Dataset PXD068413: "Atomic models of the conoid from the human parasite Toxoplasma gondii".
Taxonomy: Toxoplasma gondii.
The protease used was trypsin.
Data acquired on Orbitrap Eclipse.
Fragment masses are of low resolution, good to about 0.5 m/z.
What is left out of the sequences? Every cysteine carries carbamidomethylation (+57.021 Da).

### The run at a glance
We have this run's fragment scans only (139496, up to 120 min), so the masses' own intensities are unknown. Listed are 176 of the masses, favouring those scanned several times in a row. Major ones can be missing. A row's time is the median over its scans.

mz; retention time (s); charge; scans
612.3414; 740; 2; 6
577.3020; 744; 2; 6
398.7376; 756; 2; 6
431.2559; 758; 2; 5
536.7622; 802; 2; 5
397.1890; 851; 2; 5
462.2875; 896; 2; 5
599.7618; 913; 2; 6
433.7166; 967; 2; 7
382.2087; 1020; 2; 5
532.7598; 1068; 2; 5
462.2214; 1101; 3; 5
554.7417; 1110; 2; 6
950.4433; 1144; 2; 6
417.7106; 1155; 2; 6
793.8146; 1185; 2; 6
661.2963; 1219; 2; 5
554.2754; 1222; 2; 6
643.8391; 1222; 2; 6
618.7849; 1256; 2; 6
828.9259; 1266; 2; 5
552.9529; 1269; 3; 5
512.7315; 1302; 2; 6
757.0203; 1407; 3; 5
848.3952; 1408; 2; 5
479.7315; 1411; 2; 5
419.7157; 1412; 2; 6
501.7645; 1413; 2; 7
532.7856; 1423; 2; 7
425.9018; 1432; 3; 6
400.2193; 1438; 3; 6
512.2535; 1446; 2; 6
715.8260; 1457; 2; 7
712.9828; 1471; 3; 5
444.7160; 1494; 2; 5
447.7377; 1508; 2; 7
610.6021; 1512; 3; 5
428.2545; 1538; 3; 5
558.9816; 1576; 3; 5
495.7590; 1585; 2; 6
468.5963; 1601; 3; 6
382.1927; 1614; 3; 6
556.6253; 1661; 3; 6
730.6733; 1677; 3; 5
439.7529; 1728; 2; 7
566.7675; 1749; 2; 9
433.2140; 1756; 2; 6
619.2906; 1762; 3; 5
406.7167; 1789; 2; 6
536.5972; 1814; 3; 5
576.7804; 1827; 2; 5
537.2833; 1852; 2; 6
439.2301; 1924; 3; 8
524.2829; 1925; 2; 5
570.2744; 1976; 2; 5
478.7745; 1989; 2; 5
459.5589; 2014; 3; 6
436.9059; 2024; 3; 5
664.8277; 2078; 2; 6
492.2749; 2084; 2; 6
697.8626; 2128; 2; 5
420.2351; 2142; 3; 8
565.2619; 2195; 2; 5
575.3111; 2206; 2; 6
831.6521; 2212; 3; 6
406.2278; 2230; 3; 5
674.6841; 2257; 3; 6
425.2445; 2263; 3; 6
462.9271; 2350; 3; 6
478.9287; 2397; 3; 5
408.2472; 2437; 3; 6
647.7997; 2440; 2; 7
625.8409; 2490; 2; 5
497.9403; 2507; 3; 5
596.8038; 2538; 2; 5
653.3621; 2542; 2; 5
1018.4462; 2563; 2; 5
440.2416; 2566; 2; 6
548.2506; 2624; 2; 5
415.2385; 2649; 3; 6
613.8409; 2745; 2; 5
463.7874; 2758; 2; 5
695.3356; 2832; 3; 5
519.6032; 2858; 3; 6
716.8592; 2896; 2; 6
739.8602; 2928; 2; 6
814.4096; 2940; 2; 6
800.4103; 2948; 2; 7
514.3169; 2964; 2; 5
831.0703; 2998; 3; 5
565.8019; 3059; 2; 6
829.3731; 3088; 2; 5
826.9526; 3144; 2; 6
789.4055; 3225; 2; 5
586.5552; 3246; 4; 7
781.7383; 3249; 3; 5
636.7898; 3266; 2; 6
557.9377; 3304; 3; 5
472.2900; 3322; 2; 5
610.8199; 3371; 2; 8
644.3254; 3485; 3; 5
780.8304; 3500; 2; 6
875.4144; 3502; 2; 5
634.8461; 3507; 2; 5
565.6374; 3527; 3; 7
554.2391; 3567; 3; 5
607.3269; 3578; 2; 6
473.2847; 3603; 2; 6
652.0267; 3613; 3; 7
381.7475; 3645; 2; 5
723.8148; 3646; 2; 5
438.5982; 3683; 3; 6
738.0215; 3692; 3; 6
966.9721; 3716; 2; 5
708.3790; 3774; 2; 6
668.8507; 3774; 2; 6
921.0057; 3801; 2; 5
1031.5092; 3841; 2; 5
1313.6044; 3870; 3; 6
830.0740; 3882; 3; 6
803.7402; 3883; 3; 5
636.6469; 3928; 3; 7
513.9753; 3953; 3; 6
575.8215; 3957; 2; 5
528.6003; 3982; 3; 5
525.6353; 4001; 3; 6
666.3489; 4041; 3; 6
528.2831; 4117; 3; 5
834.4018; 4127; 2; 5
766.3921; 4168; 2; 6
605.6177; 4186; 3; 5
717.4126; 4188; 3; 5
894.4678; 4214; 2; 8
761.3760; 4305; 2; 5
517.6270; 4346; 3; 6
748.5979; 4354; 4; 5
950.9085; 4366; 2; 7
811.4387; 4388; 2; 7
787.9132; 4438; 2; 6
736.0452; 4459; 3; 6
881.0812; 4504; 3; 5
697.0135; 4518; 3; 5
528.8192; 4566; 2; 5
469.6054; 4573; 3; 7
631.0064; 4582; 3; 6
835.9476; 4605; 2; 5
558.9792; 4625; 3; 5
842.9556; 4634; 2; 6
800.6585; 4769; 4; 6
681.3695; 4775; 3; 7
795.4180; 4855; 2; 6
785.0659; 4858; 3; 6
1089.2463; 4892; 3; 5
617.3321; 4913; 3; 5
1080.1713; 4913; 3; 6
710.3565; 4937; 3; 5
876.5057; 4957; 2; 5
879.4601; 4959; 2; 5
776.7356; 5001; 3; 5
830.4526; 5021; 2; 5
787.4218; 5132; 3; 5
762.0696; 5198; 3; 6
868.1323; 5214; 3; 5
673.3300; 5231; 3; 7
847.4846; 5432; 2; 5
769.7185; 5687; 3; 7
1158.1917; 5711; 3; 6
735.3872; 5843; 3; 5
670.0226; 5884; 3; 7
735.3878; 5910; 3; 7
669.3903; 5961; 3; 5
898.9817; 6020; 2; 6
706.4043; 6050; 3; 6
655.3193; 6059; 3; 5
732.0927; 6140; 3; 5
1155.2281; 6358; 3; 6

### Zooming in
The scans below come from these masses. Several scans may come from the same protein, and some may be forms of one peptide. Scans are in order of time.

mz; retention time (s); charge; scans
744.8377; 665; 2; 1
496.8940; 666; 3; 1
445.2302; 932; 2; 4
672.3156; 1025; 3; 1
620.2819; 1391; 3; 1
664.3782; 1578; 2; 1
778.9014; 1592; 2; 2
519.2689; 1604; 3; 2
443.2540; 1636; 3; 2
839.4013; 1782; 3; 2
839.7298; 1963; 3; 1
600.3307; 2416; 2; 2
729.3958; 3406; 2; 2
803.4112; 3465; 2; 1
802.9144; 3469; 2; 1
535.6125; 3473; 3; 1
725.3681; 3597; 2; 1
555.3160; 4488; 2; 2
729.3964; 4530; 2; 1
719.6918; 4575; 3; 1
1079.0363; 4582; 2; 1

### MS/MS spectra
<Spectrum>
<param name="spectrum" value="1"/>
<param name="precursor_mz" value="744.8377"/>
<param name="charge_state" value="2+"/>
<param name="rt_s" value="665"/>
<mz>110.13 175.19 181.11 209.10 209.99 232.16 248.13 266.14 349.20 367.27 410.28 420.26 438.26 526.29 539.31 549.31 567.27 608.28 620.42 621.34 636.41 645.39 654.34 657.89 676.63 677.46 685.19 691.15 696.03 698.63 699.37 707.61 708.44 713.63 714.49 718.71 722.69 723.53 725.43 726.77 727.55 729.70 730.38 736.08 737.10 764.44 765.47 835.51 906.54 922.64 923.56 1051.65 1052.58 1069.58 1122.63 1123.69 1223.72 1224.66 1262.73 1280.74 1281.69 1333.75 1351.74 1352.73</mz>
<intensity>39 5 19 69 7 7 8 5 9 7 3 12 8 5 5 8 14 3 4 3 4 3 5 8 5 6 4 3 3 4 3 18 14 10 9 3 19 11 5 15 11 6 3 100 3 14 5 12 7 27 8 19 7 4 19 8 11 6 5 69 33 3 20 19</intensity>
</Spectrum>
First choice: HAGTAESAGSAESASR (confidence 0.99)
Fragment matches:
- 175.19: y1
- 620.42: y6
- 707.61: y7
- 764.44: y8
- 835.51: y9
- 922.64: y10
- 1051.65: y11
- 1122.63: y12
- 1223.72: y13
- 1280.74: y14
- 1351.74: y15
- 676.63: y15^2+
- 209.10: b2
- 266.14: b3
- 367.27: b4
- 438.26: b5
- 567.27: b6
- 654.34: b7
- 725.43: b8
- 1069.58: b12
- 1262.73: y14-H2O
- 1333.75: y15-H2O
- 248.13: b3-H2O
- 349.20: b4-H2O
- 636.41: b7-H2O
- 181.11: a2
- 410.28: a5
- 539.31: a6
- 420.26: y4 or b5-H2O
- 736.08: p-H2O^2+
- 765.47: y8 iso1
- 923.56: y10 iso1
- 1052.58: y11 iso1
- 1123.69: y12 iso1
- 1224.66: y13 iso1
- 1281.69: y14 iso1
- 1352.73: y15 iso1

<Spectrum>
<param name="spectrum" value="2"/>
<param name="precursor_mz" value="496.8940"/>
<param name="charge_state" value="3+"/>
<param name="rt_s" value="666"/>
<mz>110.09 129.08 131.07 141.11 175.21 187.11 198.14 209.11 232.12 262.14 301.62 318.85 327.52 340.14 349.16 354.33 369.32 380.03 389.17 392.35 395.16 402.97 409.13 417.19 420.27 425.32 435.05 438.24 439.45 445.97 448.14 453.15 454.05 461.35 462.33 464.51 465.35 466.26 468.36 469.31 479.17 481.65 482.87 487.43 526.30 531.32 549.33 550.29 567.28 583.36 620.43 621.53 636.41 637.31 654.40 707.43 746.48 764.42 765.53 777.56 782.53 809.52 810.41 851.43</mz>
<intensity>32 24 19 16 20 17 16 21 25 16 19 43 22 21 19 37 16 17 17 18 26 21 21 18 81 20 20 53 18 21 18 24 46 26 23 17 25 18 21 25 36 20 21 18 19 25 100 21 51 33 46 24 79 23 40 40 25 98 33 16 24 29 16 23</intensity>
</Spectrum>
Same neutral mass as scan 1, in a different charge state and at about the same time. Recurring here: scan 1's b2, b5, b6, b7, y1, y6, y7 and y8.
First choice: HAGTAESAGSAESASR (confidence 0.99)
Fragment matches:
- 175.21: y1
- 262.14: y2
- 420.27: y4
- 549.33: y5
- 620.43: y6
- 707.43: y7
- 764.42: y8
- 209.11: b2
- 438.24: b5
- 567.28: b6
- 654.40: b7
- 531.32: y5-H2O
- 851.43: b10-H2O
- 354.33: y7^2+ or b8-H2O^2+
- 526.30: y11^2+ or b12-H2O^2+
- 110.09: H immonium
- 550.29: y5 iso1
- 621.53: y6 iso1
- 765.53: y8 iso1

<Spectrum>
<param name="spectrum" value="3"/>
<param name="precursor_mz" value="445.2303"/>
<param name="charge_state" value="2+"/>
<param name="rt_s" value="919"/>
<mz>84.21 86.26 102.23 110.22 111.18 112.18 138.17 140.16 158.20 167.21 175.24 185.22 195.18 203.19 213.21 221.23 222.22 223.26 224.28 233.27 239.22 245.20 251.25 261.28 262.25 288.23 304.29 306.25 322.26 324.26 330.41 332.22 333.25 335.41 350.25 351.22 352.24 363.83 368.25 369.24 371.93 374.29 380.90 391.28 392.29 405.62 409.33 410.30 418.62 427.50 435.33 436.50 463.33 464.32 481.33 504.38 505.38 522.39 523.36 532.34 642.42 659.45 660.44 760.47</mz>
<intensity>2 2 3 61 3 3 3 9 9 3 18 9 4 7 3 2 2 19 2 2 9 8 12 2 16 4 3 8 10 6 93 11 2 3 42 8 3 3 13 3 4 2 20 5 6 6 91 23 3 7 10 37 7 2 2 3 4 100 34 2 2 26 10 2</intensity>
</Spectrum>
First choice: ETHIFSR (confidence 0.99)
Fragment matches:
- 175.24: y1
- 262.25: y2
- 409.33: y3
- 522.39: y4
- 659.45: y5
- 330.41: y5^2+
- 760.47: y6
- 380.90: y6^2+
- 368.25: b3
- 481.33: b4
- 158.20: y1-NH3
- 245.20: y2-NH3
- 391.28: y3-H2O
- 392.29: y3-NH3
- 504.38: y4-H2O
- 505.38: y4-NH3
- 642.42: y5-NH3
- 213.21: b2-H2O
- 350.25: b3-H2O
- 463.33: b4-H2O
- 102.23: a1
- 203.19: a2
- 436.50: p-H2O^2+
- 86.26: L/I immonium
- 110.22: H immonium
- 351.22: b3-H2O iso1
- 369.24: b3 iso1
- 410.30: y3 iso1
- 523.36: y4 iso1
- 660.44: y5 iso1

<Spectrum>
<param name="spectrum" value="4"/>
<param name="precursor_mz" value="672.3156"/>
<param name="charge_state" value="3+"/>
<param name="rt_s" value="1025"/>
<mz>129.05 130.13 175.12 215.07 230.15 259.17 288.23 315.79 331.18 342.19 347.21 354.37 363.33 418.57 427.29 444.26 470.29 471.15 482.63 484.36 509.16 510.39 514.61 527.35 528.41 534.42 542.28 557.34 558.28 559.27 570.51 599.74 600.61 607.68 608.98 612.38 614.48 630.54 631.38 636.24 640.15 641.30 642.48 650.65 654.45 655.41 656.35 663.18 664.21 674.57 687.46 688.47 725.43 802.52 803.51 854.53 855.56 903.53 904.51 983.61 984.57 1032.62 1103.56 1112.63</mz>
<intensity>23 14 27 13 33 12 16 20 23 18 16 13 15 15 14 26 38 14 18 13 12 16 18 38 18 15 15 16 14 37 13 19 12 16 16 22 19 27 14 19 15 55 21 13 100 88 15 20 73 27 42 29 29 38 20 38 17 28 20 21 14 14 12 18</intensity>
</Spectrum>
First choice: RGQQGPTEEETDGPSVEAK (confidence 0.99)
Fragment matches:
- 347.21: y3
- 630.54: y6
- 315.79: y6^2+
- 687.46: y7
- 802.52: y8
- 903.53: y9
- 1032.62: y10
- 342.19: b3
- 470.29: b4
- 527.35: b5
- 725.43: b7
- 363.33: b7^2+
- 854.53: b8
- 983.61: b9
- 1112.63: b10
- 607.68: b11^2+
- 612.38: y6-H2O
- 471.15: b4 iso1
- 528.41: b5 iso1
- 631.38: y6 iso1
- 803.51: y8 iso1
- 855.56: b8 iso1
- 904.51: y9 iso1
- 984.57: b9 iso1

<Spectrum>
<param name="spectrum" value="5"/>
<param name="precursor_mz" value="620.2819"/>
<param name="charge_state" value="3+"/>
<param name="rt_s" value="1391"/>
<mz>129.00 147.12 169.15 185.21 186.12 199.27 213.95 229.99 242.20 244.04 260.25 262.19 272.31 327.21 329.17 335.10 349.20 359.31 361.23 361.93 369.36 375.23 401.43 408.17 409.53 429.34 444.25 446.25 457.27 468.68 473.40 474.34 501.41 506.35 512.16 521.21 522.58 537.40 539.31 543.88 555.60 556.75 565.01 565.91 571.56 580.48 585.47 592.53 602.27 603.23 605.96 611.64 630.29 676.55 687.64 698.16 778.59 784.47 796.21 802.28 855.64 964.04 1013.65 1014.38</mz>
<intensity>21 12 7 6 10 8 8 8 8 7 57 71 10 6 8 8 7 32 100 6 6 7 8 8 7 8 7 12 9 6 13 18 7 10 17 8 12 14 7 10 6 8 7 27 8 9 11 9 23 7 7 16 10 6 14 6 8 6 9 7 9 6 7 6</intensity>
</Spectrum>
Against scan 4, the neutral mass is about 156.10 Da lighter. Shared peaks include scan 4's y6 and y8. Shifted by that mass: that scan's b3 to 186.12 (b2 here).
First choice: GQQGPTEEETDGPSVEAK (confidence 0.90)
Fragment matches:
- 147.12: y1
- 446.25: y4
- 630.29: y6
- 802.28: y8
- 186.12: b2
- 329.17: y3-H2O
- 784.47: y8-H2O
- 169.15: b2-NH3

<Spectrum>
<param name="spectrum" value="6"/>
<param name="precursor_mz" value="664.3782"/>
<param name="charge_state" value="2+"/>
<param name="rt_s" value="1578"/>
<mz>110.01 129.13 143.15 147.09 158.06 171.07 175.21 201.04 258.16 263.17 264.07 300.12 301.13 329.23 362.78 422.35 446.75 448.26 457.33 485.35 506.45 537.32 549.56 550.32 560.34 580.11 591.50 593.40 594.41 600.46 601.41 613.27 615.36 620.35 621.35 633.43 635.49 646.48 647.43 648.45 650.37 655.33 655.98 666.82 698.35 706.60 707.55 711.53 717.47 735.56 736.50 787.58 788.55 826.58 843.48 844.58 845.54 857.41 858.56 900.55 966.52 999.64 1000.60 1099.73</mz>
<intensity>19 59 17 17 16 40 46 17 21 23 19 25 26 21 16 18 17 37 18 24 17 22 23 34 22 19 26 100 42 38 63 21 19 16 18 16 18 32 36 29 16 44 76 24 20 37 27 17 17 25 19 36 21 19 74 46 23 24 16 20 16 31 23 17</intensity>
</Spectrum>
First choice: KTVGVHLPYTGR (confidence 0.99)
Fragment matches:
- 175.21: y1
- 593.40: y5
- 706.60: y6
- 843.48: y7
- 422.35: y7^2+
- 999.64: y9
- 600.46: y11^2+
- 329.23: b3
- 485.35: b5
- 735.56: b7
- 717.47: b7-H2O
- 457.33: a5
- 655.33: p-H2O^2+
- 594.41: y5 iso1
- 844.58: y7 iso1
- 1000.60: y9 iso1

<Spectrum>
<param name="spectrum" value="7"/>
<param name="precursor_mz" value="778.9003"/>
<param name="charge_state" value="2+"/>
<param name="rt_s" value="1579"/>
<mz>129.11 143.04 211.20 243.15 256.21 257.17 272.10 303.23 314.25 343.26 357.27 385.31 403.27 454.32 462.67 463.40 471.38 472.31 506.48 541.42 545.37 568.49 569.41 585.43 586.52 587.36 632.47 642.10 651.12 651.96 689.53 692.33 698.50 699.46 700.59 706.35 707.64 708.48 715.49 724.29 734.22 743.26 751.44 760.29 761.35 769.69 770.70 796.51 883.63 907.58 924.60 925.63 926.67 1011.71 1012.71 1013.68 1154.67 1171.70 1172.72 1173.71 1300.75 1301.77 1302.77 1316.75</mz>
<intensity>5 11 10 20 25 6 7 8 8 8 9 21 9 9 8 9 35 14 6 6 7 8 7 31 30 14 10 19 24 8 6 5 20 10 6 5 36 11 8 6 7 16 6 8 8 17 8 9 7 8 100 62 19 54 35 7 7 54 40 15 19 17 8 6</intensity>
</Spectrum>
First choice: AALECSPEINPARK isolated at M+1 (confidence 0.99)
Fragment matches:
- 303.23: y2
- 471.38: y4
- 585.43: y5
- 698.50: y6
- 924.60: y8
- 1011.71: y9
- 506.48: y9^2+
- 1171.70: y10
- 1300.75: y11
- 651.12: y11^2+
- 707.64: y12^2+
- 743.26: y13^2+
- 143.04: b2
- 256.21: b3
- 385.31: b4
- 545.37: b5
- 632.47: b6
- 129.11: y1-H2O
- 454.32: y4-NH3
- 568.49: y5-NH3
- 907.58: y8-NH3
- 642.10: y11-H2O^2+
- 357.27: a4 or y3-NH3
- 769.69: p-H2O^2+
- 472.31: y4 iso1
- 699.46: y6 iso1
- 925.63: y8 iso1
- 1012.71: y9 iso1
- 1172.72: y10 iso1
- 1301.77: y11 iso1

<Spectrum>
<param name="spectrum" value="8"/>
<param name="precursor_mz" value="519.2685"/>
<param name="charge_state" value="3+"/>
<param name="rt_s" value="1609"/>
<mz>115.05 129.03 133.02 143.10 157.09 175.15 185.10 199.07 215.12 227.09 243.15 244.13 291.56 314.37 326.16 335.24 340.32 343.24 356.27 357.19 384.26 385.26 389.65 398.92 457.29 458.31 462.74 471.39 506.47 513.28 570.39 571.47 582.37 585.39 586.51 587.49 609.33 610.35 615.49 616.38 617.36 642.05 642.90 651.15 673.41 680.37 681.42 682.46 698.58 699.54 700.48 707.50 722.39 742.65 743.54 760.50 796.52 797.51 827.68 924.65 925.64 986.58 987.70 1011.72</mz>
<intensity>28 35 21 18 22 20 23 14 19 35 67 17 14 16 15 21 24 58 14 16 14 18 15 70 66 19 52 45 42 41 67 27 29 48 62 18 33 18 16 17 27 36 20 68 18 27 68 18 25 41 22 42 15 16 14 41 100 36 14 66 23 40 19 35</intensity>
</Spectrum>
First choice: AALECSPEINPARK (confidence 0.99)
Fragment matches:
- 471.39: y4
- 585.39: y5
- 698.58: y6
- 827.68: y7
- 924.65: y8
- 462.74: y8^2+
- 1011.72: y9
- 506.47: y9^2+
- 586.51: y10^2+
- 651.15: y11^2+
- 707.50: y12^2+
- 143.10: b2
- 385.26: b4
- 115.05: a2
- 356.27: y3-H2O or b7-H2O^2+
- 925.64: y8 iso1

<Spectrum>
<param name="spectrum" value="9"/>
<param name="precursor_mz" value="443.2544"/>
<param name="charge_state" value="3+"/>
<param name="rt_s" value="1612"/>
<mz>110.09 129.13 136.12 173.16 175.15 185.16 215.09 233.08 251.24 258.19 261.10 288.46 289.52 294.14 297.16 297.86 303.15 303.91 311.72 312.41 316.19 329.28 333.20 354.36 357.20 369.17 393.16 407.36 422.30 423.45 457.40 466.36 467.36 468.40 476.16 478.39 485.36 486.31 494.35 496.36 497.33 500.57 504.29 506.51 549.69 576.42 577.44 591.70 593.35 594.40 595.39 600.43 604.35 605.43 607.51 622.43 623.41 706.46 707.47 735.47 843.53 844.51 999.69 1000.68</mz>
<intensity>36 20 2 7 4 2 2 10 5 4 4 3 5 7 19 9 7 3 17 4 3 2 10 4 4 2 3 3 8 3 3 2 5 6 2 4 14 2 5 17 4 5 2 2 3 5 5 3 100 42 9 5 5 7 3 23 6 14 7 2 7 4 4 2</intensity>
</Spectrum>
Same neutral mass as scan 6, at another charge. Recurring here: that scan's b7, y1, y5, y6, y7, y7^2+, y9 and y11^2+.
First choice: KTVGVHLPYTGR (confidence 0.99)
Fragment matches:
- 175.15: y1
- 333.20: y3
- 496.36: y4
- 593.35: y5
- 297.16: y5^2+
- 706.46: y6
- 843.53: y7
- 422.30: y7^2+
- 999.69: y9
- 600.43: y11^2+
- 329.28: b3
- 485.36: b5
- 622.43: b6
- 311.72: b6^2+
- 735.47: b7
- 316.19: y3-NH3
- 478.39: y4-H2O
- 467.36: b5-H2O
- 605.43: b6-NH3
- 110.09: H immonium
- 136.12: Y immonium
- 486.31: b5 iso1
- 497.33: y4 iso1
- 594.40: y5 iso1
- 623.41: b6 iso1
- 707.47: y6 iso1
- 844.51: y7 iso1
- 1000.68: y9 iso1

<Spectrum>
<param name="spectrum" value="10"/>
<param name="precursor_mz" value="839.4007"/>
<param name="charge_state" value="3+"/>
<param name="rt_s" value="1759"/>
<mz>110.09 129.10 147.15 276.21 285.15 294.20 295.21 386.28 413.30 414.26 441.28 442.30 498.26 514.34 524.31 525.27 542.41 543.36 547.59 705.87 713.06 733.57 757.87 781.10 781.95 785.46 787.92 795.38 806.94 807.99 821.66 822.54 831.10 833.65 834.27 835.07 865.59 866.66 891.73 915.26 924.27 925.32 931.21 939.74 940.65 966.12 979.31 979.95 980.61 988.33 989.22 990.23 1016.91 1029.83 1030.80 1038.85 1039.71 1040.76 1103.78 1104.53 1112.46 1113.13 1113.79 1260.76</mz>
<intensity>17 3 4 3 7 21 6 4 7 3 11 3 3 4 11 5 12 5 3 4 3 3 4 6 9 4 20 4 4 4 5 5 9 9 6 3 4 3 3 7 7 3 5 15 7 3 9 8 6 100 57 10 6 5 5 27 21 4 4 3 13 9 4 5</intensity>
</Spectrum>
First choice: VGHFTPPGYHYNCNNRPSTAVK (confidence 0.90)
Fragment matches:
- 147.15: y1
- 1260.76: y11
- 781.10: y13^2+
- 939.74: y16^2+
- 988.33: y17^2+
- 1038.85: y18^2+
- 1112.46: y19^2+
- 294.20: b3
- 441.28: b4
- 542.41: b5
- 276.21: b3-H2O
- 524.31: b5-H2O
- 979.31: y17-H2O^2+ or y17-NH3^2+
- 833.65: p-H2O^3+
- 110.09: H immonium
- 442.30: b4 iso1
- 525.27: b5-H2O iso1
- 543.36: b5 iso1

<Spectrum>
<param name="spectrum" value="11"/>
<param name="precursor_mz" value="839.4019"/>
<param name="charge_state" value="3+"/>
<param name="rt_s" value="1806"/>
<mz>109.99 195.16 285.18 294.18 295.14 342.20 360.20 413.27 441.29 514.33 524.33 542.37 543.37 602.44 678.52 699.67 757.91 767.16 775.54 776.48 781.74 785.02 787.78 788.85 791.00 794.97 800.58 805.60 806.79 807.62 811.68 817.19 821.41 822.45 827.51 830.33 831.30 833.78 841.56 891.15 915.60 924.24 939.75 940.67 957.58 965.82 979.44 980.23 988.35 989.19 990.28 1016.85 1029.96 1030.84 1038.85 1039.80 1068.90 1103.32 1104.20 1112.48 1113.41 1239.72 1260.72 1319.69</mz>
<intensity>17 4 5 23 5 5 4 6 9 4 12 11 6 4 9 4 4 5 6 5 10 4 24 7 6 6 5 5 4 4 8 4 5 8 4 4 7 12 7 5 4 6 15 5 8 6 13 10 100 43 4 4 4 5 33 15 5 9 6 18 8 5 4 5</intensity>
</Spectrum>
Same precursor as scan 10. Shared peaks include scan 10's b3, b4, b5, y11, y16^2+, y17^2+, y18^2+ and y19^2+.
First choice: VGHFTPPGYHYNCNNRPSTAVK (confidence 0.90)
Fragment matches:
- 602.44: y6
- 1260.72: y11
- 891.15: y15^2+
- 939.75: y16^2+
- 988.35: y17^2+
- 1038.85: y18^2+
- 1112.48: y19^2+
- 787.78: y20^3+
- 294.18: b3
- 441.29: b4
- 542.37: b5
- 1103.32: y19-H2O^2+
- 524.33: b5-H2O
- 979.44: y17-H2O^2+ or y17-NH3^2+
- 833.78: p-H2O^3+
- 109.99: H immonium

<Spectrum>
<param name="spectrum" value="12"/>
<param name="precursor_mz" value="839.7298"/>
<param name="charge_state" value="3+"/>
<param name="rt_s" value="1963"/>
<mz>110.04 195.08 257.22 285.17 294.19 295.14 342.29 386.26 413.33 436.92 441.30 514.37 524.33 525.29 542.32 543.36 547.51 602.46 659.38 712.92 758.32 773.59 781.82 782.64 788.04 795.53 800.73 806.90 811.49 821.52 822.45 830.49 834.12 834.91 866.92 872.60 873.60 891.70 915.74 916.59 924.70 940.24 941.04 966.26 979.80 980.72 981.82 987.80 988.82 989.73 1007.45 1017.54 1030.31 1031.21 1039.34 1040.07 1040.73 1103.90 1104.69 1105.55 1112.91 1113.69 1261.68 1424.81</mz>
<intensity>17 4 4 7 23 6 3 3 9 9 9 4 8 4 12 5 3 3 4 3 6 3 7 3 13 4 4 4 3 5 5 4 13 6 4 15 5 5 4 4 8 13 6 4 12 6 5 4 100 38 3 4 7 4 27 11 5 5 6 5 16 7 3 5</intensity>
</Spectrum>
Against scan 11, this peptide measures about 0.98 Da heavier. The peaks in common include scan 11's b4, b5, y6, y16^2+, y17^2+, y18^2+, y19^2+ and y20^3+.
First choice: VGHFTPPGYHYNCN(+0.98)NRPSTAVK (confidence 0.80); alternatively VGHFTPPGYHYNCNN(+0.98)RPSTAVK (confidence 0.20)
The fragments leave the site open.
Fragment matches for the first candidate:
- 602.46: y6
- 872.60: y8
- 436.92: y8^2+
- 1261.68: y11
- 1424.81: y12
- 712.92: y12^2+
- 891.70: y15^2+
- 940.24: y16^2+
- 988.82: y17^2+
- 1039.34: y18^2+
- 1112.91: y19^2+
- 788.04: y20^3+
- 294.19: b3
- 441.30: b4
- 542.32: b5
- 547.51: b10^2+
- 979.80: y17-H2O^2+
- 524.33: b5-H2O
- 413.33: a4
- 514.37: a5
- 834.12: p-H2O^3+
- 110.04: H immonium
- 525.29: b5-H2O iso1
- 543.36: b5 iso1
- 873.60: y8 iso1

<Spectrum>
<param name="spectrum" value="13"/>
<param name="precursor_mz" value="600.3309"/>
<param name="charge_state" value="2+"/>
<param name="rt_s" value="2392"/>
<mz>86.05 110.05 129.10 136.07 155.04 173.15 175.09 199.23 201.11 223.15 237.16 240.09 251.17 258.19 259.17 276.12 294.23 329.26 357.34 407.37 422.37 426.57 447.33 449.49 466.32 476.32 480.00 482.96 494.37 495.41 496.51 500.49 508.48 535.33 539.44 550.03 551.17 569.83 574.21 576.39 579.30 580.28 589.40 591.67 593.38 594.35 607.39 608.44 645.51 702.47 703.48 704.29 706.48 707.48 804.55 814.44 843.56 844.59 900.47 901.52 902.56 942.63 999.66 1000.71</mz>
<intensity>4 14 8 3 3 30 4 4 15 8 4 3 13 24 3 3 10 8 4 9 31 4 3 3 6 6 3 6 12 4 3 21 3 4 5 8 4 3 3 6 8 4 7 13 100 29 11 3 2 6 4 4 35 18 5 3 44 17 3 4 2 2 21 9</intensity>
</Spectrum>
Compared with scan 9, the neutral mass is about 128.09 Da lighter. The peaks in common include that scan's y1, y5, y6, y7, y7^2+ and y9. Shifted by that mass: that scan's b3 to 201.11 (b2 here), b5 to 357.34 (b4 here), b6 to 494.37 (b5 here), b7 to 607.39 (b6 here).
First choice: TVGVHLPYTGR (confidence 0.98)
Fragment matches:
- 175.09: y1
- 593.38: y5
- 706.48: y6
- 843.56: y7
- 422.37: y7^2+
- 942.63: y8
- 999.66: y9
- 500.49: y9^2+
- 550.03: y10^2+
- 201.11: b2
- 258.19: b3
- 357.34: b4
- 494.37: b5
- 607.39: b6
- 576.39: y5-NH3
- 476.32: b5-H2O
- 589.40: b6-H2O
- 173.15: a2
- 329.26: a4
- 466.32: a5
- 591.67: p-H2O^2+
- 110.05: H immonium
- 136.07: Y immonium
- 495.41: b5 iso1
- 594.35: y5 iso1
- 608.44: b6 iso1
- 707.48: y6 iso1
- 844.59: y7 iso1
- 1000.71: y9 iso1

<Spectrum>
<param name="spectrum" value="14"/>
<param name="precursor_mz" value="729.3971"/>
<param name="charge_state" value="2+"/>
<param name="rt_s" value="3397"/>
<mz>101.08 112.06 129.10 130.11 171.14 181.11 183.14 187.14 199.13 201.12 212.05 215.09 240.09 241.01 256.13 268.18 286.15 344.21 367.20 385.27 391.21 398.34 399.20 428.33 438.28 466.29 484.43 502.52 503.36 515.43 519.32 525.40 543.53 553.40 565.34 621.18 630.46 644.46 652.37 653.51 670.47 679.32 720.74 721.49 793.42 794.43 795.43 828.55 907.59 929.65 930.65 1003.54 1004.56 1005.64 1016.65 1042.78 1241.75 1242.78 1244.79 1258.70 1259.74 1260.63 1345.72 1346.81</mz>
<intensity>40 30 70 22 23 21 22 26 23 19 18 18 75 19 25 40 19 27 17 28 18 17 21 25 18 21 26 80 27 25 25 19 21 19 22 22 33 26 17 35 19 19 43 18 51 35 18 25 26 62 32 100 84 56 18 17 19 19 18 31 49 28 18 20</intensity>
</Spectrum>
First choice: QSAEITALESPAIK (confidence 0.98)
Fragment matches:
- 428.33: y4
- 515.43: y5
- 644.46: y6
- 828.55: y8
- 929.65: y9
- 1042.78: y10
- 1242.78: y12
- 630.46: b6
- 129.10: y1-H2O
- 199.13: b2-NH3
- 398.34: b4-H2O
- 399.20: b4-NH3
- 101.08: a1
- 720.74: p-H2O^2+
- 930.65: y9 iso1

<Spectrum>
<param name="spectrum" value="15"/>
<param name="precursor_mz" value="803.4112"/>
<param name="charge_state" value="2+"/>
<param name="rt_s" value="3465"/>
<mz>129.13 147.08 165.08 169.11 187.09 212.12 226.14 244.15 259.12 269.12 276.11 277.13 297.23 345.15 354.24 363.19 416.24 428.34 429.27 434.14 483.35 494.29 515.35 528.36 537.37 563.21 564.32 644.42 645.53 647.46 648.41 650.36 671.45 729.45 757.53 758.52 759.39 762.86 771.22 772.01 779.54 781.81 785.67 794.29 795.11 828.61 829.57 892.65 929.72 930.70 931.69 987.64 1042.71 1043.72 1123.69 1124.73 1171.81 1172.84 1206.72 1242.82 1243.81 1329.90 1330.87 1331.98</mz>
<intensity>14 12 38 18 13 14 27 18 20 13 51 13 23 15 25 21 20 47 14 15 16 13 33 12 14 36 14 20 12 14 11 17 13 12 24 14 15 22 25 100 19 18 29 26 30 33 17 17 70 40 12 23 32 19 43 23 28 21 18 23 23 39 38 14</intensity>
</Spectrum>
First choice: M(+15.99)QSAEITALESPAIK isolated at M+1 (confidence 0.90)
Fragment matches:
- 147.08: y1
- 428.34: y4
- 515.35: y5
- 644.42: y6
- 757.53: y7
- 828.61: y8
- 929.72: y9
- 1042.71: y10
- 1171.81: y11
- 1242.82: y12
- 1329.90: y13
- 729.45: y14^2+
- 276.11: b2
- 363.19: b3
- 434.14: b4
- 563.21: b5
- 129.13: y1-H2O
- 259.12: b2-NH3
- 345.15: b3-H2O
- 416.24: b4-H2O
- 759.39: b7-H2O
- 794.29: p-H2O^2+
- 429.27: y4 iso1
- 564.32: b5 iso1
- 758.52: y7 iso1
- 829.57: y8 iso1
- 930.70: y9 iso1
- 1043.72: y10 iso1
- 1172.84: y11 iso1
- 1330.87: y13 iso1

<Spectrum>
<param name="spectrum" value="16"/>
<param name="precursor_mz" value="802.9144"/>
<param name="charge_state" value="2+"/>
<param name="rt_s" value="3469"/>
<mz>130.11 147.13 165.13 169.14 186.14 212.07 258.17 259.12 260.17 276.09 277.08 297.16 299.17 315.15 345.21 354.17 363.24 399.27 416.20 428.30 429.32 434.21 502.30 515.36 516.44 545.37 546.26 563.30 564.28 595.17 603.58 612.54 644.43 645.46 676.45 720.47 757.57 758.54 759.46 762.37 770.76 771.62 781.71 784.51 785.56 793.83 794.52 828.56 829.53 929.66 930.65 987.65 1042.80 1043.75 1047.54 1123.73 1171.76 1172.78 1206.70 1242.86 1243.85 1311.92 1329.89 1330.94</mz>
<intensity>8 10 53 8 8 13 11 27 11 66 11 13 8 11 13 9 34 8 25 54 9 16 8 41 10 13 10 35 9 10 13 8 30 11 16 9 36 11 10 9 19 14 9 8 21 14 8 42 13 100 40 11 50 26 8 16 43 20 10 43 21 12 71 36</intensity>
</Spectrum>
Against scan 14, this peptide measures about 147.03 Da heavier. The peaks in common include that scan's y4, y5, y6, y8, y9, y10 and y12.
First choice: M(+15.99)QSAEITALESPAIK (confidence 0.99)
Fragment matches:
- 147.13: y1
- 428.30: y4
- 515.36: y5
- 644.43: y6
- 757.57: y7
- 828.56: y8
- 929.66: y9
- 1042.80: y10
- 1171.76: y11
- 1242.86: y12
- 1329.89: y13
- 276.09: b2
- 363.24: b3
- 434.21: b4
- 563.30: b5
- 676.45: b6
- 258.17: b2-H2O
- 259.12: b2-NH3
- 345.21: b3-H2O
- 416.20: b4-H2O
- 545.37: b5-H2O
- 793.83: p-H2O^2+
- 429.32: y4 iso1
- 516.44: y5 iso1
- 564.28: b5 iso1
- 645.46: y6 iso1
- 758.54: y7 iso1
- 829.53: y8 iso1
- 930.65: y9 iso1
- 1043.75: y10 iso1
- 1172.78: y11 iso1
- 1243.85: y12 iso1
- 1330.94: y13 iso1

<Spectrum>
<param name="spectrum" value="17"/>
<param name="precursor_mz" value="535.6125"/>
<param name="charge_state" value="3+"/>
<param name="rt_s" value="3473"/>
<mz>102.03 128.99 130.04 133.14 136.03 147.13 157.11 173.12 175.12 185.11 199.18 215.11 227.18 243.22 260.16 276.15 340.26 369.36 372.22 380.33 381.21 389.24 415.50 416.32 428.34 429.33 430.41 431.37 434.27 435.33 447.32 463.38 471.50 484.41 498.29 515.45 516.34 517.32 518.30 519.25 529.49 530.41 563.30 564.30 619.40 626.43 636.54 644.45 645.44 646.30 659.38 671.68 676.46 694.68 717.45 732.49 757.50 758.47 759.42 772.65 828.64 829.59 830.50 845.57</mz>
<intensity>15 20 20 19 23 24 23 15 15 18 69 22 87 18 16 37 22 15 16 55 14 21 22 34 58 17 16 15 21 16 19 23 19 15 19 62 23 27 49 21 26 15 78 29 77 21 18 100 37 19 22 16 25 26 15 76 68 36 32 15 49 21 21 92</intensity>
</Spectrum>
Same neutral mass as scan 16, in a different charge state and at about the same time. Recurring here: scan 16's b5, b6, y1, y4, y5, y6, y7 and y8.
First choice: M(+15.99)QSAEITALESPAIK (confidence 0.99)
Fragment matches:
- 147.13: y1
- 260.16: y2
- 428.34: y4
- 515.45: y5
- 644.45: y6
- 757.50: y7
- 828.64: y8
- 276.15: b2
- 434.27: b4
- 563.30: b5
- 676.46: b6
- 389.24: b7^2+
- 243.22: y2-NH3
- 626.43: y6-H2O
- 659.38: b6-NH3
- 380.33: b7-H2O^2+
- 429.33: y4 iso1
- 516.34: y5 iso1
- 564.30: b5 iso1
- 645.44: y6 iso1
- 758.47: y7 iso1
- 829.59: y8 iso1

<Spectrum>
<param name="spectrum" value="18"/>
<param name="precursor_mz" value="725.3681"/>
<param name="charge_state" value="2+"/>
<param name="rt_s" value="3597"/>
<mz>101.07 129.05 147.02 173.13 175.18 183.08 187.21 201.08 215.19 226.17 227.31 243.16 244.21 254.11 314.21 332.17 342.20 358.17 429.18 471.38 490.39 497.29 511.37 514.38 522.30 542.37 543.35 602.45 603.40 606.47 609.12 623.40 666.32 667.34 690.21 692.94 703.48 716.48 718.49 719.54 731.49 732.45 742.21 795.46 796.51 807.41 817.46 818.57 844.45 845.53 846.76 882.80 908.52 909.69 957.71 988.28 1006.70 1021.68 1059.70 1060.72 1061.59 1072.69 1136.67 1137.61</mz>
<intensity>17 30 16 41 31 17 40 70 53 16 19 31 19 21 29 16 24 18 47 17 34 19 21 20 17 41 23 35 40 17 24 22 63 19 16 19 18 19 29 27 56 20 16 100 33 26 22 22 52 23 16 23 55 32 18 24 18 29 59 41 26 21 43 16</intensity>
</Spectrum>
First choice: AELDLIEGSM(+15.99)TVR (confidence 0.99)
Fragment matches:
- 175.18: y1
- 522.30: y4
- 666.32: y6
- 795.46: y7
- 908.52: y8
- 1021.68: y9
- 511.37: y9^2+
- 1136.67: y10
- 690.21: y12^2+
- 201.08: b2
- 314.21: b3
- 429.18: b4
- 542.37: b5
- 358.17: y3-NH3
- 183.08: b2-H2O
- 173.13: a2
- 514.38: a5
- 716.48: p-H2O^2+
- 667.34: y6 iso1
- 796.51: y7 iso1
- 909.69: y8 iso1
- 1137.61: y10 iso1

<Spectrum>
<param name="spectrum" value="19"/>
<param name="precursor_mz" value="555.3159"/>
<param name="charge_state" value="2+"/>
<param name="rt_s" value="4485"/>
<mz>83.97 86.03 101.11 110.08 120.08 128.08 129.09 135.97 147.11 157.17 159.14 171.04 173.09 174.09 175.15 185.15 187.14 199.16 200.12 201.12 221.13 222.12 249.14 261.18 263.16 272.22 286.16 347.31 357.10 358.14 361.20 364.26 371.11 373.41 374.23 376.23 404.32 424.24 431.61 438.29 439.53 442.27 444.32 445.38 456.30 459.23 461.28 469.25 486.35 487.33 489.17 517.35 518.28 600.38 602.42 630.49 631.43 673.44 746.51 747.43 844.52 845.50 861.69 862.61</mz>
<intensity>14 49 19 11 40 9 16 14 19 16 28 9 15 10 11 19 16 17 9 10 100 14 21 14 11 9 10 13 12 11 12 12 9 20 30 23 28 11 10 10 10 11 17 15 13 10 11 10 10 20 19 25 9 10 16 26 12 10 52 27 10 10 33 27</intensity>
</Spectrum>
First choice: TFDPYIIIK (confidence 0.98)
Fragment matches:
- 147.11: y1
- 373.41: y3
- 486.35: y4
- 746.51: y6
- 374.23: y6^2+
- 861.69: y7
- 249.14: b2
- 364.26: b3
- 461.28: b4
- 129.09: y1-H2O
- 844.52: y7-NH3
- 221.13: a2
- 86.03: L/I immonium
- 120.08: F immonium
- 135.97: Y immonium
- 747.43: y6 iso1

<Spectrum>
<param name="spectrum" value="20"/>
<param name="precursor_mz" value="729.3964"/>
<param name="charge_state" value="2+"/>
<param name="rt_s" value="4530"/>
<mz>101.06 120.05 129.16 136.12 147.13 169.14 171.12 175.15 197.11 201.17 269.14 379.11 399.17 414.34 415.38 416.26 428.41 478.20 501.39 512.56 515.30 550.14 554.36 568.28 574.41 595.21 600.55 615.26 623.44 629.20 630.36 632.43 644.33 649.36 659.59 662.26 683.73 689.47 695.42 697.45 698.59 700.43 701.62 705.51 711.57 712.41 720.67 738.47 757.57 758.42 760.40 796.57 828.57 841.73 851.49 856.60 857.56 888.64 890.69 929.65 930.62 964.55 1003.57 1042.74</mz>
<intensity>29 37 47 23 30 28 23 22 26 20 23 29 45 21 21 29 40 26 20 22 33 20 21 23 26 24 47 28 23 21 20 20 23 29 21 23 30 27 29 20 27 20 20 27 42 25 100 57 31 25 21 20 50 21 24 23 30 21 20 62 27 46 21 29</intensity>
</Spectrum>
The same precursor as scan 14, but 19 min later. Recurring here: that scan's b6, y4, y5, y6, y8, y9 and y10.
First choice: QSAEITALESPAIK (confidence 0.99)
Fragment matches:
- 147.13: y1
- 428.41: y4
- 515.30: y5
- 644.33: y6
- 757.57: y7
- 828.57: y8
- 929.65: y9
- 1042.74: y10
- 416.26: b4
- 630.36: b6
- 129.16: y1-H2O
- 269.14: b3-H2O
- 399.17: b4-NH3
- 796.57: b8-H2O
- 101.06: a1
- 501.39: a5
- 720.67: p-H2O^2+
- 930.62: y9 iso1

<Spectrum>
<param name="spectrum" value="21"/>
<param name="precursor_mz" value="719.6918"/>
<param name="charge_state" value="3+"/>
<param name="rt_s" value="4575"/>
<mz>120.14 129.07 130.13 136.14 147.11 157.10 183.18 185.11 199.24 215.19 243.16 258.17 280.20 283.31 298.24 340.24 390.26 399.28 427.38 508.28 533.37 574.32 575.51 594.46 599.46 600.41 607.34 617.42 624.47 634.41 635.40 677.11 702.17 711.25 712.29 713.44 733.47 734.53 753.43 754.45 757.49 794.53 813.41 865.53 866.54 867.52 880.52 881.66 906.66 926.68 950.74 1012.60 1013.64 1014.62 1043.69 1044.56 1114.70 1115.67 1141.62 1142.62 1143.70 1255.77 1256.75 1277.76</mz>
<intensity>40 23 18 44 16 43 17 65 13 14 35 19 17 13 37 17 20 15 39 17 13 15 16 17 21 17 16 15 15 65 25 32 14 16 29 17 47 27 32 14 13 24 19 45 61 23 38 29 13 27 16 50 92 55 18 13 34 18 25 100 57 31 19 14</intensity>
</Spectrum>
First choice: KEDLLLESGEYFVTEEQK (confidence 0.99)
Fragment matches:
- 147.11: y1
- 533.37: y4
- 634.41: y5
- 733.47: y6
- 880.52: y7
- 1043.69: y8
- 950.74: y16^2+
- 599.46: b5
- 1114.70: b10
- 1277.76: b11
- 617.42: y5-NH3
- 753.43: b13-H2O^2+
- 120.14: F immonium
- 136.14: Y immonium
- 635.40: y5 iso1
- 734.53: y6 iso1
- 1044.56: y8 iso1
- 1115.67: b10 iso1

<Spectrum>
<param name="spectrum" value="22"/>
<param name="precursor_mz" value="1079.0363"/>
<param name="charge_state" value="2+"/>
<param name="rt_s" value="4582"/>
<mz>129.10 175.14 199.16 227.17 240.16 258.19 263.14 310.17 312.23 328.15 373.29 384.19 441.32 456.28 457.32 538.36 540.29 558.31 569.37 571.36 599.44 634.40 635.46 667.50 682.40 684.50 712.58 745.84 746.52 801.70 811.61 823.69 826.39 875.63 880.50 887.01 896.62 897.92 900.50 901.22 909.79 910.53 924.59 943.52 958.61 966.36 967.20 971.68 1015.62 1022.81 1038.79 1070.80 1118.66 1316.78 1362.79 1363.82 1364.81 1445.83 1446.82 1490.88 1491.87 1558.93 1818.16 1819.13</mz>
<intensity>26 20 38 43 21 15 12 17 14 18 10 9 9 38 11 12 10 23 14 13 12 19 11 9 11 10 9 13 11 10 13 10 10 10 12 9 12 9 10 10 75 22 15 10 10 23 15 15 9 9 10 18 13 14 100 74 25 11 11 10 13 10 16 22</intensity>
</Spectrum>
The same neutral mass as scan 21, at another charge and at about the same time. The peaks in common include scan 21's b5, y5 and y7.
First choice: KEDLLLESGEYFVTEEQK (confidence 0.90)
Fragment matches:
- 634.40: y5
- 880.50: y7
- 1316.78: y11
- 1445.83: y12
- 1558.93: y13
- 258.19: b2
- 373.29: b3
- 599.44: b5
- 712.58: b6
- 129.10: y1-H2O
- 240.16: b2-H2O
- 910.53: b8-H2O
- 571.36: a5
- 684.50: a6
- 900.50: a8
- 1446.82: y12 iso1

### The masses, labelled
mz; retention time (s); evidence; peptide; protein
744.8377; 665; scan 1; HAGTAESAGSAESASR; KRR1 small subunit processome component (A0A125YI24)
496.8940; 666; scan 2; HAGTAESAGSAESASR; KRR1 small subunit processome component (A0A125YI24)
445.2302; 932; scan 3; ETHIFSR; Uncharacterized protein (A0A125YGW2)
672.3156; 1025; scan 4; RGQQGPTEEETDGPSVEAK; KRR1 small subunit processome component (A0A125YI24)
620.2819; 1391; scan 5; GQQGPTEEETDGPSVEAK; KRR1 small subunit processome component (A0A125YI24)
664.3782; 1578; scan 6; KTVGVHLPYTGR; Uncharacterized protein (A0A125YGW2)
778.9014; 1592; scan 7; AALECSPEINPARK isolated at M+1; Uncharacterized protein (A0A125YGW2)
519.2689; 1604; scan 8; AALECSPEINPARK; Uncharacterized protein (A0A125YGW2)
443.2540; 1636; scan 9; KTVGVHLPYTGR; Uncharacterized protein (A0A125YGW2)
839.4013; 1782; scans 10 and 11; VGHFTPPGYHYNCNNRPSTAVK; Uncharacterized protein (A0A125YGW2)
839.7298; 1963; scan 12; VGHFTPPGYHYNCN(+0.98)NRPSTAVK (site uncertain); Uncharacterized protein (A0A125YGW2)
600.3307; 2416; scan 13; TVGVHLPYTGR; Uncharacterized protein (A0A125YGW2)
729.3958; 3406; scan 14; QSAEITALESPAIK; Uncharacterized protein (A0A125YGW2)
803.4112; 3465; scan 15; M(+15.99)QSAEITALESPAIK isolated at M+1; Uncharacterized protein (A0A125YGW2)
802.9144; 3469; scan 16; M(+15.99)QSAEITALESPAIK; Uncharacterized protein (A0A125YGW2)
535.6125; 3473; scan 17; M(+15.99)QSAEITALESPAIK; Uncharacterized protein (A0A125YGW2)
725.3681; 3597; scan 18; AELDLIEGSM(+15.99)TVR; KRR1 small subunit processome component (A0A125YI24)
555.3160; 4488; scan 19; TFDPYIIIK; KRR1 small subunit processome component (A0A125YI24)
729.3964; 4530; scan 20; QSAEITALESPAIK; Uncharacterized protein (A0A125YGW2)
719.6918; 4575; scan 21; KEDLLLESGEYFVTEEQK; KRR1 small subunit processome component (A0A125YI24)
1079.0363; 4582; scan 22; KEDLLLESGEYFVTEEQK; KRR1 small subunit processome component (A0A125YI24)

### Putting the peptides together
- Scans 1, 2, 4, 5, 18, 19, 21 and 22: 6 peptides of KRR1 small subunit processome component (TGME49_262070, A0A125YI24). These scans cover residues 7-25, 108-120, 125-133, 294-311 and 350-365 of its 394 residues.
- Scans 3, 6, 7, 8, 9, 10, 11, 12, 13, 14, 15, 16, 17 and 20: 7 peptides of Uncharacterized protein (TGME49_265370, A0A125YGW2). These scans cover residues 1-69 of its 142 residues.